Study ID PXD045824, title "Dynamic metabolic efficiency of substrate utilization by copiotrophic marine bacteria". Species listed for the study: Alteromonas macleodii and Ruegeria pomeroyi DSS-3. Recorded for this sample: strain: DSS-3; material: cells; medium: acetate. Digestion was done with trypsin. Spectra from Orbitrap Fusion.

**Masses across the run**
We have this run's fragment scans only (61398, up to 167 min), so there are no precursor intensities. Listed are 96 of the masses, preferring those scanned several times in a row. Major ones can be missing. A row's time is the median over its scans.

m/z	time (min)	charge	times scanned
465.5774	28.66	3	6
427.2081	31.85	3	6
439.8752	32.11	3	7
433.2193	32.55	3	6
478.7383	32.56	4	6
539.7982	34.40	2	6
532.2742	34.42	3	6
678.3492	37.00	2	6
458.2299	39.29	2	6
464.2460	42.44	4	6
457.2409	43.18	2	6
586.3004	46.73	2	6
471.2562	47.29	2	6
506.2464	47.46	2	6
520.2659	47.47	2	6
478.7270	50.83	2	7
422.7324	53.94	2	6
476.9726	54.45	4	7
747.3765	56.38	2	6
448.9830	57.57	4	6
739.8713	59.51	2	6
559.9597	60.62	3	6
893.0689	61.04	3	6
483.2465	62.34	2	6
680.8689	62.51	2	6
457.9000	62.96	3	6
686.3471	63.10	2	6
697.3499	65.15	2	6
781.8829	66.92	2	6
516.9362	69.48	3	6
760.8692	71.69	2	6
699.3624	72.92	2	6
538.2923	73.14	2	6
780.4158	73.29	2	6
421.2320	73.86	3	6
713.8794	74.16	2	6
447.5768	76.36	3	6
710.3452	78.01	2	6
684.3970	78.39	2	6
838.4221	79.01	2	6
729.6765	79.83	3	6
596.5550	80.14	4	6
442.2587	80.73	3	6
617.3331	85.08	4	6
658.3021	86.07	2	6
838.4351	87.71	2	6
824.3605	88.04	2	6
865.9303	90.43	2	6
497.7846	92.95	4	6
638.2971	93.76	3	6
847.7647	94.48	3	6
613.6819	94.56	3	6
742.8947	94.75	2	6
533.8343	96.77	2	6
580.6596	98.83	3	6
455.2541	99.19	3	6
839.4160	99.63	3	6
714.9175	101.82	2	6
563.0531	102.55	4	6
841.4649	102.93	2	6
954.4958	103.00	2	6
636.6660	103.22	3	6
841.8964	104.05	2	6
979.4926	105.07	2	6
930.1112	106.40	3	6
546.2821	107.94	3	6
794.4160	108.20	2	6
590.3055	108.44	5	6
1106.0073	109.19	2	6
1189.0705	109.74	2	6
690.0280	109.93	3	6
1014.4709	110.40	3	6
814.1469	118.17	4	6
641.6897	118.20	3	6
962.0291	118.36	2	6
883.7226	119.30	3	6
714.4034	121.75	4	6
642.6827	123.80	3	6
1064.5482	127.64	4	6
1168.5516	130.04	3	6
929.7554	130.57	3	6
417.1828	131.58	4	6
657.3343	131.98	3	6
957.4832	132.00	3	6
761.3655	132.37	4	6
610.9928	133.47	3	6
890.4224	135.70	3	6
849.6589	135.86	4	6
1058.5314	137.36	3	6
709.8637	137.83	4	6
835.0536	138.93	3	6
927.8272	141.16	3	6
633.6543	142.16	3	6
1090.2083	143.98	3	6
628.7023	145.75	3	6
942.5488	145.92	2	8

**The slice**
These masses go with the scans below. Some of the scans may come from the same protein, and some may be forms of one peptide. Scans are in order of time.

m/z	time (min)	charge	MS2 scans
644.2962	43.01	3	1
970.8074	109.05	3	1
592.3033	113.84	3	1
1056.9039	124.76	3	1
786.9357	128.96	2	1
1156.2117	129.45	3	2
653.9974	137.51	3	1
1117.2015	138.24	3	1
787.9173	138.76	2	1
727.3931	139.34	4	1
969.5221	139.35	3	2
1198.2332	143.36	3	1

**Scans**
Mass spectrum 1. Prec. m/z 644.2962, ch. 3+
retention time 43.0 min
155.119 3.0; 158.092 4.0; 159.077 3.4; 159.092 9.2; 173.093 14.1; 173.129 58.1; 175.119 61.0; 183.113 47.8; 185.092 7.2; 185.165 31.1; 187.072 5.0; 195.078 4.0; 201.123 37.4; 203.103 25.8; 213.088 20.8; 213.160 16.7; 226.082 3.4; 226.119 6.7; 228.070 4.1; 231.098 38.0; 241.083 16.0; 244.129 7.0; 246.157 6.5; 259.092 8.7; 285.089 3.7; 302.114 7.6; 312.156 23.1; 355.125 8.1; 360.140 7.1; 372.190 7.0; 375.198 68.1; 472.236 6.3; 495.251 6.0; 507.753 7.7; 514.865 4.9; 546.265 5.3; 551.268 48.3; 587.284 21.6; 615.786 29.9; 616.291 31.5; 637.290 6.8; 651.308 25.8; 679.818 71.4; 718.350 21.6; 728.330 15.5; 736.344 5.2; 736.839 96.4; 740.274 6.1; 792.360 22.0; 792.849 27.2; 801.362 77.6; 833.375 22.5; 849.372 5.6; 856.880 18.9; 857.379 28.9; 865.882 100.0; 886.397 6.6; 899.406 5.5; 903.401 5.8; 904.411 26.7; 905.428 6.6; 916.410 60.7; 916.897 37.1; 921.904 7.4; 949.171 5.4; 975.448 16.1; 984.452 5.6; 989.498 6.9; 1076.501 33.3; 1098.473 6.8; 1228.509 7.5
Candidate: VTEENGAESAAERPDAER
Certainty: 99%
Protein: ABC transporter, ATP-binding/permease protein (SPO1995, Q5LRX6)
Assigned peaks:
* 175.119 = y1
* 375.198 = y3
* 587.284 = y5
* 372.190 = y6 2+
* 472.236 = y8 2+
* 507.753 = y9 2+
* 551.268 = y10 2+
* 615.786 = y11 2+
* 651.308 = y12 2+
* 679.818 = y13 2+
* 736.839 = y14 2+
* 801.362 = y15 2+
* 865.882 = y16 2+
* 916.410 = y17 2+
* 201.123 = b2
* 158.092 = y1-NH3
* 728.330 = y14-NH3 2+
* 792.360 = y15-H2O 2+
* 792.849 = y15-NH3 2+
* 856.880 = y16-H2O 2+
* 183.113 = b2-H2O
* 312.156 = b3-H2O
* 173.129 = a2
* 159.077 = internal SA
* 185.092 = internal PD-CO
* 187.072 = internal DA
* 203.103 = internal TE-CO
* 213.088 = internal PD
* 231.098 = internal TE
* 241.083 = internal EE-H2O
* 259.092 = internal EE
* 360.140 = internal TEE
* 616.291 = y11 2+ 13C
* 857.379 = y16-H2O 2+ 13C

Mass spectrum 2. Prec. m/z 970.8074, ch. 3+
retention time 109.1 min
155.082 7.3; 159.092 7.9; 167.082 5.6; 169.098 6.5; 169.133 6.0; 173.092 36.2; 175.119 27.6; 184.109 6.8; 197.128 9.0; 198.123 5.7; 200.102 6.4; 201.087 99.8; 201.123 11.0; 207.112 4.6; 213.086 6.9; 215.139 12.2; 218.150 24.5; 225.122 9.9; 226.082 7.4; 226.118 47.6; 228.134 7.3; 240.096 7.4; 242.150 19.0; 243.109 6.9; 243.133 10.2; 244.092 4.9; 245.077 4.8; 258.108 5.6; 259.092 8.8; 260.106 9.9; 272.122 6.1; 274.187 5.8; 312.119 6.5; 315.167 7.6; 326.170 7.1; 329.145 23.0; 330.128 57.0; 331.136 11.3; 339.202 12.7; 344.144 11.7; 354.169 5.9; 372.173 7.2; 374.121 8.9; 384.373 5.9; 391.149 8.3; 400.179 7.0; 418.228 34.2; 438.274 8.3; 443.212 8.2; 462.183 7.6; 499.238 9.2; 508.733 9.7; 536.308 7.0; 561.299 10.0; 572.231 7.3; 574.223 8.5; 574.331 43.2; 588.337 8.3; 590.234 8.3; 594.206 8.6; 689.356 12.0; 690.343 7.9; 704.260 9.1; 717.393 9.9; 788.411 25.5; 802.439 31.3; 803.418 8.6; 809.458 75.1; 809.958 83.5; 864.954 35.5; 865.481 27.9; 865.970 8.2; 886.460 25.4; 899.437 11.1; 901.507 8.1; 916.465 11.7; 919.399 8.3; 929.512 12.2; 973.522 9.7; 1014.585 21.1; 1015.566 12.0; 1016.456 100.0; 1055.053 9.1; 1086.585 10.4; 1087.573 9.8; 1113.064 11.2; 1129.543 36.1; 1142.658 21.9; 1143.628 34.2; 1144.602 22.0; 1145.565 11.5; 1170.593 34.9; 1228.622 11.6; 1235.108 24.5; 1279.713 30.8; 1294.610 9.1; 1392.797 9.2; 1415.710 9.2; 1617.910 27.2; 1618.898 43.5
Candidate: AEELEDDYAEQPGALHQLVLDNVSVR
Certainty: 99%
Protein: ABC transporter, ATP-binding/permease protein (SPO1995, Q5LRX6)
Assigned peaks:
* 175.119 = y1
* 274.187 = y2
* 574.331 = y5
* 689.356 = y6
* 802.439 = y7
* 901.507 = y8
* 1014.585 = y9
* 1142.658 = y10
* 1279.713 = y11
* 1392.797 = y12
* 1617.910 = y15
* 809.458 = y15 2+
* 973.522 = y18 2+
* 1055.053 = y19 2+
* 201.087 = b2
* 330.128 = b3
* 443.212 = b4
* 312.119 = b3-H2O
* 173.092 = a2
* 226.118 = internal PGA
* 242.150 = internal GAL
* 329.145 = internal AEQ
* 339.202 = internal PGAL
* 354.169 = internal EEL-H2O
* 372.173 = internal EEL
* 809.958 = y15 2+ 13C
Further peaks fit a co-eluting peptide: QMMAQMMAQQNQAEQAAVQAEAVAEAK (3+, m/z 969.44): y2 218.150, b2 260.106, b3 391.149, y4 418.228, b4 462.183, y6 588.337, y8 788.411, y11 1086.585

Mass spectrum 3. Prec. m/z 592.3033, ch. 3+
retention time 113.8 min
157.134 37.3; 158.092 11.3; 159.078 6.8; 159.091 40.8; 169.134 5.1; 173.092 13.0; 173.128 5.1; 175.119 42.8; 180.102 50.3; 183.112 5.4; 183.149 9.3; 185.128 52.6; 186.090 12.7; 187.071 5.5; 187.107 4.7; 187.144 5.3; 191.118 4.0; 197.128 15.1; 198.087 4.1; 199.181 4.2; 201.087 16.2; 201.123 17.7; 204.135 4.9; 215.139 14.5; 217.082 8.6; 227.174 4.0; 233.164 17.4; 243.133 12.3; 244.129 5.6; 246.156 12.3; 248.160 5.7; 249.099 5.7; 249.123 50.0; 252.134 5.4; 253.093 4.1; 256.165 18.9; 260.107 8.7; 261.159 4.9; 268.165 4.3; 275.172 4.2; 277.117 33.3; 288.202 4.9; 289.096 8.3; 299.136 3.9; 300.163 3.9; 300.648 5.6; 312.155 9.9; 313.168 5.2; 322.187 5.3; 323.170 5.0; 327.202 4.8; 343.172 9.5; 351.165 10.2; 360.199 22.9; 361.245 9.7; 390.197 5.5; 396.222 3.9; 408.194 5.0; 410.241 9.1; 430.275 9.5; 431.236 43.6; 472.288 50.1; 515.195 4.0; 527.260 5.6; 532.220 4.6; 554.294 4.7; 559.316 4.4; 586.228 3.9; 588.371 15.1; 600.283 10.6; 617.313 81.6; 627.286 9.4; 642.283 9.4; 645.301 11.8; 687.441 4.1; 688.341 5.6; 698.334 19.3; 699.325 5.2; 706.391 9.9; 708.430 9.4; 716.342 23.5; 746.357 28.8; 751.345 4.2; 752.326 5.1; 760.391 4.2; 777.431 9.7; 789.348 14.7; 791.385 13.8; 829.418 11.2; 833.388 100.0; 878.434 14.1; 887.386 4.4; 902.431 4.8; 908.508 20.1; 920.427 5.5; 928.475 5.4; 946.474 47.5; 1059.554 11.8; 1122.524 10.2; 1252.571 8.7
Candidate: IAAATGC(+57.02)ALLSEWANAR
Certainty: 99%
Protein: Thiamine pyrophosphate-binding domain protein (SPO2883, Q5LPG5)
Assigned peaks:
* 175.119 = y1
* 246.156 = y2
* 360.199 = y3
* 431.236 = y4
* 617.313 = y5
* 746.357 = y6
* 833.388 = y7
* 946.474 = y8
* 1059.554 = y9
* 185.128 = b2
* 256.165 = b3
* 327.202 = b4
* 645.301 = b7
* 716.342 = b8
* 829.418 = b9
* 158.092 = y1-NH3
* 343.172 = y3-NH3
* 600.283 = y5-NH3
* 300.648 = y5-NH3 2+
* 408.194 = y7-H2O 2+
* 410.241 = b5-H2O
* 627.286 = b7-H2O
* 698.334 = b8-H2O
* 157.134 = a2
* 688.341 = a8
* 159.078 = internal TG
* 173.092 = internal AT
* 173.128 = internal LS-CO
* 183.112 = internal LS-H2O
* 199.181 = internal LL-CO
* 201.123 = internal LS
* 217.082 = internal SE
* 227.174 = internal LL
* 244.129 = internal AAT
* 289.096 = internal GC(+57.02)A
* 159.091 = immonium W
Further peaks fit a co-eluting peptide: LM(+15.99)FLEGYLFDHDAGK (3+, m/z 591.28): y2 204.135, y3 275.172, y4 390.197, y5 527.260, y6 642.283, y7 789.348, y8 902.431, y10 1122.524

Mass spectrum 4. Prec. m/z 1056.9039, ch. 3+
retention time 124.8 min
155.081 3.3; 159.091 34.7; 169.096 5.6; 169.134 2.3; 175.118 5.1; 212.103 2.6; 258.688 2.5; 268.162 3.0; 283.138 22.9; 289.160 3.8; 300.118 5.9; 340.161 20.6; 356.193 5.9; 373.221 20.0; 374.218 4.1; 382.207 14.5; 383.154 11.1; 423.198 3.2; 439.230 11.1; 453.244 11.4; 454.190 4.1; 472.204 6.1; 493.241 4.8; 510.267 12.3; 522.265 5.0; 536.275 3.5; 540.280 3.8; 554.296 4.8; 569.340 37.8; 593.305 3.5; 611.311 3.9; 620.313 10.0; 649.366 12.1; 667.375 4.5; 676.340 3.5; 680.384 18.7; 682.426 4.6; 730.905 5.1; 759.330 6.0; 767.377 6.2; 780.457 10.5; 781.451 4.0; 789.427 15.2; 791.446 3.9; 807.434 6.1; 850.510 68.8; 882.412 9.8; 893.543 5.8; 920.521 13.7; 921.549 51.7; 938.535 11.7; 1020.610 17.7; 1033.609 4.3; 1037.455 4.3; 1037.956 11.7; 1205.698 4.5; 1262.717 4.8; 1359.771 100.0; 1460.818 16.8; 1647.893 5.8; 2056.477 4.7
Candidate: SAPGQVATLILPSDTAWTPGGQVAPALPVPTR
Certainty: 90%
Protein: Thiamine pyrophosphate-binding domain protein (SPO2883, Q5LPG5)
Assigned peaks:
* 175.118 = y1
* 373.221 = y3
* 569.340 = y5
* 682.426 = y6
* 850.510 = y8
* 921.549 = y9
* 1020.610 = y10
* 1205.698 = y12
* 1262.717 = y13
* 1359.771 = y14
* 680.384 = y14 2+
* 1460.818 = y15
* 730.905 = y15 2+
* 540.280 = b6
* 611.311 = b7
* 938.535 = b10
* 356.193 = y3-NH3
* 423.198 = b5-H2O
* 522.265 = b6-H2O
* 593.305 = b7-H2O
* 807.434 = b9-H2O
* 920.521 = b10-H2O
* 1033.609 = b11-H2O
* 155.081 = internal PG
* 169.096 = internal AP
* 212.103 = internal PGG
* 268.162 = internal VAP
* 283.138 = internal PGQ
* 300.118 = internal PSD
* 340.161 = internal PGGQ
* 382.207 = internal PGQV
* 439.230 = internal PGGQV
* 453.244 = internal PGQVA
* 472.204 = internal PSDTA
* 510.267 = internal PGGQVA
* 554.296 = internal PGQVAT
* 159.091 = immonium W

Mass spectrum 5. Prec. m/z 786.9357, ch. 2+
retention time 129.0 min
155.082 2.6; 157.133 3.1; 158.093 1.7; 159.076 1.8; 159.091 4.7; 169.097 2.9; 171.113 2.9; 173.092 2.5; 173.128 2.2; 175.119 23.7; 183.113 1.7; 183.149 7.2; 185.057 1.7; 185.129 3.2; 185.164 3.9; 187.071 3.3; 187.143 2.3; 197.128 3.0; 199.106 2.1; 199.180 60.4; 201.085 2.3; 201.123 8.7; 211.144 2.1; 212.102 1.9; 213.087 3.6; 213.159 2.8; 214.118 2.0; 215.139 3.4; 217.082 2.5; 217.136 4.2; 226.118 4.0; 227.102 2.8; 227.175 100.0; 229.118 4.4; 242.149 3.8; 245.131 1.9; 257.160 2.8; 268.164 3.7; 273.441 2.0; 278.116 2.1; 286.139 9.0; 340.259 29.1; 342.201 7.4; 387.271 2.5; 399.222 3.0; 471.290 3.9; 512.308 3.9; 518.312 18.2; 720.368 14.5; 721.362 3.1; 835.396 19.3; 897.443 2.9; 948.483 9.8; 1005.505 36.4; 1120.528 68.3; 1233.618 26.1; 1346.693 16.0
Candidate: LLLIDGLDSDMLVR
Certainty: 99%
Protein: ABC transporter, ATP-binding/permease protein (SPO1995, Q5LRX6)
Assigned peaks:
* 175.119 = y1
* 387.271 = y3
* 518.312 = y4
* 720.368 = y6
* 835.396 = y7
* 948.483 = y8
* 1005.505 = y9
* 1120.528 = y10
* 1233.618 = y11
* 1346.693 = y12
* 227.175 = b2
* 340.259 = b3
* 158.093 = y1-NH3
* 257.160 = y2-NH3
* 199.180 = a2
* 171.113 = internal GL
* 185.164 = internal LV-CO
* 201.123 = internal ID-CO
* 213.159 = internal LV
* 217.136 = internal ML-CO
* 229.118 = internal ID
* 245.131 = internal ML
* 286.139 = internal IDG
* 342.201 = internal LID
* 399.222 = internal LIDG

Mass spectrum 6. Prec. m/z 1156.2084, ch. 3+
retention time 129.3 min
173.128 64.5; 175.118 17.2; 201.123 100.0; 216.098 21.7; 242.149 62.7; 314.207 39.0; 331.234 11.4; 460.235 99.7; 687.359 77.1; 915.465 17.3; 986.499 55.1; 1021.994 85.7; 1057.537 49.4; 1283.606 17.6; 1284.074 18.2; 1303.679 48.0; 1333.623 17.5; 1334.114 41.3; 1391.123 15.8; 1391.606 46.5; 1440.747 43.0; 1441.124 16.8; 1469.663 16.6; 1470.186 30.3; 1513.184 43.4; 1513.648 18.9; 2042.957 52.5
Candidate: SLLQSGVDTC(+57.02)FTN(+0.98)PGTSEMHFVAALDQVPGMR
Certainty: 90%
Protein: Thiamine pyrophosphate-binding domain protein (SPO2883, Q5LPG5)
Assigned peaks:
* 175.118 = y1
* 460.235 = y4
* 687.359 = y6
* 915.465 = y8
* 986.499 = y9
* 1057.537 = y10
* 1303.679 = y12
* 1440.747 = y13
* 2042.957 = y19
* 1021.994 = y19 2+
* 1334.114 = y24 2+
* 1391.606 = y25 2+
* 1441.124 = y26 2+
* 1469.663 = y27 2+
* 1513.184 = y28 2+
* 201.123 = b2
* 314.207 = b3
* 173.128 = a2
* 216.098 = internal QS
* 242.149 = internal LQ

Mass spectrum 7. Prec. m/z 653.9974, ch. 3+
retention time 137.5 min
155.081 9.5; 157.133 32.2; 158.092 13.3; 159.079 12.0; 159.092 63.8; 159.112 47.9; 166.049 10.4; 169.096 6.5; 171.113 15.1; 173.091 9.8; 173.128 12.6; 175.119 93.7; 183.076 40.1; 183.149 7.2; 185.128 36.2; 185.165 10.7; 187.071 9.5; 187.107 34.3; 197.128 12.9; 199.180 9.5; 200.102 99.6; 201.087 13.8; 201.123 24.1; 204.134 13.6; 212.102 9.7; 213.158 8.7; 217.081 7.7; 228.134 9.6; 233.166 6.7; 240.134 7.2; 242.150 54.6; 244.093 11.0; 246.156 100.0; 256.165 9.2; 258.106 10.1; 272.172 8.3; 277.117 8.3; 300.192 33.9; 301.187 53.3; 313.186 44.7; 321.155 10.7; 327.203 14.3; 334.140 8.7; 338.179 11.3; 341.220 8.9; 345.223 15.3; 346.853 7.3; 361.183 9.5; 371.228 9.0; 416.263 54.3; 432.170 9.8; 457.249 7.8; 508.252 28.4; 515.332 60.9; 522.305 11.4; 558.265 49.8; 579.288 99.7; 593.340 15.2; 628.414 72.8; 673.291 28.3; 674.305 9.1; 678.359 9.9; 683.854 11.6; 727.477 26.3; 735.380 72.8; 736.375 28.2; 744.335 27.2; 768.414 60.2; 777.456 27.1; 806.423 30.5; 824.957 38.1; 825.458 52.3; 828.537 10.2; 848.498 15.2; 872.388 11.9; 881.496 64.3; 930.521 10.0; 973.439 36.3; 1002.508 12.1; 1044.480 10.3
Candidate: SVLALFEGVATGAADGYYR
Certainty: 99%
Protein: Thiamine pyrophosphate-binding domain protein (SPO2883, Q5LPG5)
Assigned peaks:
* 175.119 = y1
* 338.179 = y2
* 558.265 = y4
* 673.291 = y5
* 744.335 = y6
* 872.388 = y8
* 973.439 = y9
* 1044.480 = y10
* 187.107 = b2
* 300.192 = b3
* 371.228 = b4
* 158.092 = y1-NH3
* 321.155 = y2-NH3
* 169.096 = b2-H2O
* 159.112 = a2
* 200.102 = internal GAA
* 228.134 = internal GVA
* 244.093 = internal ADG
* 258.106 = internal AAD
* 334.140 = internal FEG

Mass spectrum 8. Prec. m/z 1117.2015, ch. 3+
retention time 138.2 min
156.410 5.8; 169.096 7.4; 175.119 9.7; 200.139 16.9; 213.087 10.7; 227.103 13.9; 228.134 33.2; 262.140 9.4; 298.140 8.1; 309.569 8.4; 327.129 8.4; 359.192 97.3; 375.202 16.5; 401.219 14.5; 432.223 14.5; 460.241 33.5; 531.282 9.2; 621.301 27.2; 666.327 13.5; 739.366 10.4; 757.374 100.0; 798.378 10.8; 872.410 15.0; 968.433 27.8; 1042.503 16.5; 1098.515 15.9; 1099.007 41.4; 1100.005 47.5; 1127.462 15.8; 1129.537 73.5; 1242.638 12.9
Candidate: NLFGYAPDNPGFVAGTIEENISGLDPEATPDK selected as M+1
Certainty: 85%
Protein: ABC transporter, ATP-binding/permease protein (SPO1995, Q5LRX6)
Assigned peaks:
* 262.140 = y2
* 359.192 = y3
* 460.241 = y4
* 531.282 = y5
* 757.374 = y7
* 872.410 = y8
* 1042.503 = y10
* 1129.537 = y11
* 1242.638 = y12
* 228.134 = b2
* 375.202 = b3
* 432.223 = b4
* 666.327 = b6
* 739.366 = y7-H2O
* 200.139 = a2
* 169.096 = internal AP
* 213.087 = internal PD
* 227.103 = internal PE
* 298.140 = internal PEA
* 327.129 = internal PDN
* 401.219 = internal PGFV

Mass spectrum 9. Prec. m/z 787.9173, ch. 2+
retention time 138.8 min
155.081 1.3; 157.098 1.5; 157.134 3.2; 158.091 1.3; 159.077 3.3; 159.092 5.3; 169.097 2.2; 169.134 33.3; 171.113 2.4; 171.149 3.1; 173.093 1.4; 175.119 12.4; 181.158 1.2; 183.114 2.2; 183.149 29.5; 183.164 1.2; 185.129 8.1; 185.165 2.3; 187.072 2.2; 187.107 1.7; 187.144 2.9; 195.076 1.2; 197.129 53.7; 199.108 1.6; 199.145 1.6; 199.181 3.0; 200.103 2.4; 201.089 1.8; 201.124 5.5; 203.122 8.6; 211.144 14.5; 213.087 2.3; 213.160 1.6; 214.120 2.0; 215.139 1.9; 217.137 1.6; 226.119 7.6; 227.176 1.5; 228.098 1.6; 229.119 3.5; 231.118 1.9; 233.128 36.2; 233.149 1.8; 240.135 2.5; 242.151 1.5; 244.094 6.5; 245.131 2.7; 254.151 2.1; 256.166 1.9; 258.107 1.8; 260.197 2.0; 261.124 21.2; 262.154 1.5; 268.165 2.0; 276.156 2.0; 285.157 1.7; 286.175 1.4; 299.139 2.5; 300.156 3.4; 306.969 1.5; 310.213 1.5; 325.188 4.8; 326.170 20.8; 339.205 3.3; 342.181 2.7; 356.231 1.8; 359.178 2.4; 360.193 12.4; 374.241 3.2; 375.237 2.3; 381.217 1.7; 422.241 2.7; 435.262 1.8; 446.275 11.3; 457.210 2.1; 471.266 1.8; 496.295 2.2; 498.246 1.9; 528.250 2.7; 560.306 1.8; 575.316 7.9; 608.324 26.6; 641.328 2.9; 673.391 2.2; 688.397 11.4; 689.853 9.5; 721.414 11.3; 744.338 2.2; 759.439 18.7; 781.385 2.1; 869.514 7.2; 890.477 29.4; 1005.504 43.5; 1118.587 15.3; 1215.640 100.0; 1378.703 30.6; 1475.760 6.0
Candidate: VPYPIDMALEALSR
Certainty: 99%
Protein: Thiamine pyrophosphate-binding domain protein (SPO2883, Q5LPG5)
Assigned peaks:
* 175.119 = y1
* 262.154 = y2
* 375.237 = y3
* 446.275 = y4
* 575.316 = y5
* 688.397 = y6
* 759.439 = y7
* 890.477 = y8
* 1005.504 = y9
* 1118.587 = y10
* 1215.640 = y11
* 608.324 = y11 2+
* 1378.703 = y12
* 689.853 = y12 2+
* 1475.760 = y13
* 197.129 = b2
* 360.193 = b3
* 158.091 = y1-NH3
* 342.181 = b3-H2O
* 169.134 = a2
* 157.134 = internal AL-CO
* 173.093 = internal EA-CO
* 183.114 = internal LS-H2O
* 183.149 = internal PI-CO
* 185.129 = internal AL
* 201.089 = internal EA
* 201.124 = internal LS
* 211.144 = internal PI
* 229.119 = internal ID
* 233.128 = internal PY-CO
* 261.124 = internal PY
* 326.170 = internal PID
* 457.210 = internal PIDM
* 528.250 = internal PIDMA

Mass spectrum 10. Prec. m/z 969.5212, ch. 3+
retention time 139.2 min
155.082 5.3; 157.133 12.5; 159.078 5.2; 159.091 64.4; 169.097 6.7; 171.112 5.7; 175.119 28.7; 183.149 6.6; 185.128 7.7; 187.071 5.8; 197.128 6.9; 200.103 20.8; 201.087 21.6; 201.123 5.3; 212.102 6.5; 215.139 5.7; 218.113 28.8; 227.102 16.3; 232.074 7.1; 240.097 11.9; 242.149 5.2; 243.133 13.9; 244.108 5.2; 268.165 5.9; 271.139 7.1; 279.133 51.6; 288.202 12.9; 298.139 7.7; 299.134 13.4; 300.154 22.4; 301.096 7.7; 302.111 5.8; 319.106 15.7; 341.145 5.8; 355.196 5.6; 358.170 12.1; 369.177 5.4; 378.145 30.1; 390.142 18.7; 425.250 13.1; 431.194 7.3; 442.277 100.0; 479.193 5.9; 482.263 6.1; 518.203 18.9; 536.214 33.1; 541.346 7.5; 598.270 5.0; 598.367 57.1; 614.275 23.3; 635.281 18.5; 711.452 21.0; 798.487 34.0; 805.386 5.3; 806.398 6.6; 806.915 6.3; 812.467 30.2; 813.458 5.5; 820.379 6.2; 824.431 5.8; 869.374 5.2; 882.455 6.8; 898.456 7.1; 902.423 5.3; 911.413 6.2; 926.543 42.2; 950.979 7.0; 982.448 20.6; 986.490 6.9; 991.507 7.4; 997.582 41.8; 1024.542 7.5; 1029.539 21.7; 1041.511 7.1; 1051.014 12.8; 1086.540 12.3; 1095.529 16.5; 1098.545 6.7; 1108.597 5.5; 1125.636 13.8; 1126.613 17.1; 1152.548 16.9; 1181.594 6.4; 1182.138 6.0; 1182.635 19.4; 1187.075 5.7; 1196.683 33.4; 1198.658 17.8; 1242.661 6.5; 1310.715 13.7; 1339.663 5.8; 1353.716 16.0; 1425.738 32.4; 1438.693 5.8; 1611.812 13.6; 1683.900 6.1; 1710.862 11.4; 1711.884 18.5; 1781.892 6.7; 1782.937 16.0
Candidate: ALDMLSLERPAIDWVAQAQSLGVPAVR
Certainty: 99%
Protein: Thiamine pyrophosphate-binding domain protein (SPO2883, Q5LPG5)
Assigned peaks:
* 175.119 = y1
* 442.277 = y4
* 541.346 = y5
* 598.367 = y6
* 711.452 = y7
* 798.487 = y8
* 926.543 = y9
* 997.582 = y10
* 1125.636 = y11
* 1196.683 = y12
* 1182.138 = y22 2+
* 185.128 = b2
* 300.154 = b3
* 431.194 = b4
* 1029.539 = b9
* 1310.715 = b12
* 1425.738 = b13
* 1611.812 = b14
* 1710.862 = b15
* 1098.545 = b20 2+
* 425.250 = y4-NH3
* 1108.597 = b10-H2O
* 882.455 = b16-H2O 2+
* 157.133 = a2
* 169.097 = internal PA
* 171.112 = internal VA
* 197.128 = internal VP
* 200.103 = internal AQ
* 201.123 = internal LS
* 215.139 = internal LE-CO
* 243.133 = internal LE
* 268.165 = internal VPA
* 271.139 = internal AQA
* 302.111 = internal DW
* 159.091 = immonium W

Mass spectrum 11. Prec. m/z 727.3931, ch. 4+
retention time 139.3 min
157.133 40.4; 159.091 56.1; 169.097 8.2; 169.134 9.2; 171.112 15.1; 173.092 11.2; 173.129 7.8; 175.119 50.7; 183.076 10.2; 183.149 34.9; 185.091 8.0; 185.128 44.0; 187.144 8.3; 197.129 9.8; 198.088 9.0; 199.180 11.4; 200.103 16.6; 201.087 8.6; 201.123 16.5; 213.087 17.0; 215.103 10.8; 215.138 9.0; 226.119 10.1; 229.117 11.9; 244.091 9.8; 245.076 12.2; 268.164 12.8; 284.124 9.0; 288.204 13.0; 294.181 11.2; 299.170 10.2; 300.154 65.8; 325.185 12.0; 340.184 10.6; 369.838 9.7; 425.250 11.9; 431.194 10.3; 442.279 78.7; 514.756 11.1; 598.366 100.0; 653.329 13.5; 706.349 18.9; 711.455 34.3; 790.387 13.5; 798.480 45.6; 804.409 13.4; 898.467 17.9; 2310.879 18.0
Same neutral mass as scan 10, at another charge and at about the same time. The peaks in common include that scan's b2, b3, b4, y1, y4, y6, y7 and y8.
Candidate: ALDMLSLERPAIDWVAQAQSLGVPAVR
Certainty: 90%
Protein: Thiamine pyrophosphate-binding domain protein (SPO2883, Q5LPG5)
Assigned peaks:
* 175.119 = y1
* 442.279 = y4
* 598.366 = y6
* 711.455 = y7
* 798.480 = y8
* 185.128 = b2
* 300.154 = b3
* 431.194 = b4
* 425.250 = y4-NH3
* 157.133 = a2
* 169.097 = internal PA
* 169.134 = internal VP-CO
* 171.112 = internal VA
* 173.129 = internal LS-CO
* 197.129 = internal VP
* 200.103 = internal AQ
* 201.123 = internal LS
* 229.117 = internal LD
* 268.164 = internal VPA
* 299.170 = internal VAQ
* 325.185 = internal GVPA
* 159.091 = immonium W

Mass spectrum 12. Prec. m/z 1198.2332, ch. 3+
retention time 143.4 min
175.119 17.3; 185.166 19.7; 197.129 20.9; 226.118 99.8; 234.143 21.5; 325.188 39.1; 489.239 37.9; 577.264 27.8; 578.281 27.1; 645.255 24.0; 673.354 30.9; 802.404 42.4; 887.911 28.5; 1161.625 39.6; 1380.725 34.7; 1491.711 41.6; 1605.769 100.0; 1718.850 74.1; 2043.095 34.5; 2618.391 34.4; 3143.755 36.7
Candidate: not identified

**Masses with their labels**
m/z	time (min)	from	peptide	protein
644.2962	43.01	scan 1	VTEENGAESAAERPDAER	ABC transporter, ATP-binding/permease protein (Q5LRX6)
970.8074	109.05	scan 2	AEELEDDYAEQPGALHQLVLDNVSVR	ABC transporter, ATP-binding/permease protein (Q5LRX6)
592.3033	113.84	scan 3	IAAATGC(+57.02)ALLSEWANAR	Thiamine pyrophosphate-binding domain protein (Q5LPG5)
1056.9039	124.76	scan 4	SAPGQVATLILPSDTAWTPGGQVAPALPVPTR	Thiamine pyrophosphate-binding domain protein (Q5LPG5)
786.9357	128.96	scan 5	LLLIDGLDSDMLVR	ABC transporter, ATP-binding/permease protein (Q5LRX6)
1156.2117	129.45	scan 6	SLLQSGVDTC(+57.02)FTN(+0.98)PGTSEMHFVAALDQVPGMR	Thiamine pyrophosphate-binding domain protein (Q5LPG5)
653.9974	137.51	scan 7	SVLALFEGVATGAADGYYR	Thiamine pyrophosphate-binding domain protein (Q5LPG5)
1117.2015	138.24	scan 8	NLFGYAPDNPGFVAGTIEENISGLDPEATPDK selected as M+1	ABC transporter, ATP-binding/permease protein (Q5LRX6)
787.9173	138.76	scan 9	VPYPIDMALEALSR	Thiamine pyrophosphate-binding domain protein (Q5LPG5)
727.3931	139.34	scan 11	ALDMLSLERPAIDWVAQAQSLGVPAVR	Thiamine pyrophosphate-binding domain protein (Q5LPG5)
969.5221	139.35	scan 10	ALDMLSLERPAIDWVAQAQSLGVPAVR	Thiamine pyrophosphate-binding domain protein (Q5LPG5)
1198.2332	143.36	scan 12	unlabelled	-

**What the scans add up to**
- Scans 1, 2, 5 and 8: 4 peptides of ABC transporter, ATP-binding/permease protein (SPO1995, Q5LRX6). These scans cover residues 317-342, 409-440, 492-505 and 561-578 of its 601 residues.
- Scans 3, 4, 6, 7, 9, 10 and 11: 6 peptides of Thiamine pyrophosphate-binding domain protein (SPO2883, Q5LPG5). These scans cover residues 13-63, 151-182, 222-238, 251-264 and 463-489 of its 516 residues.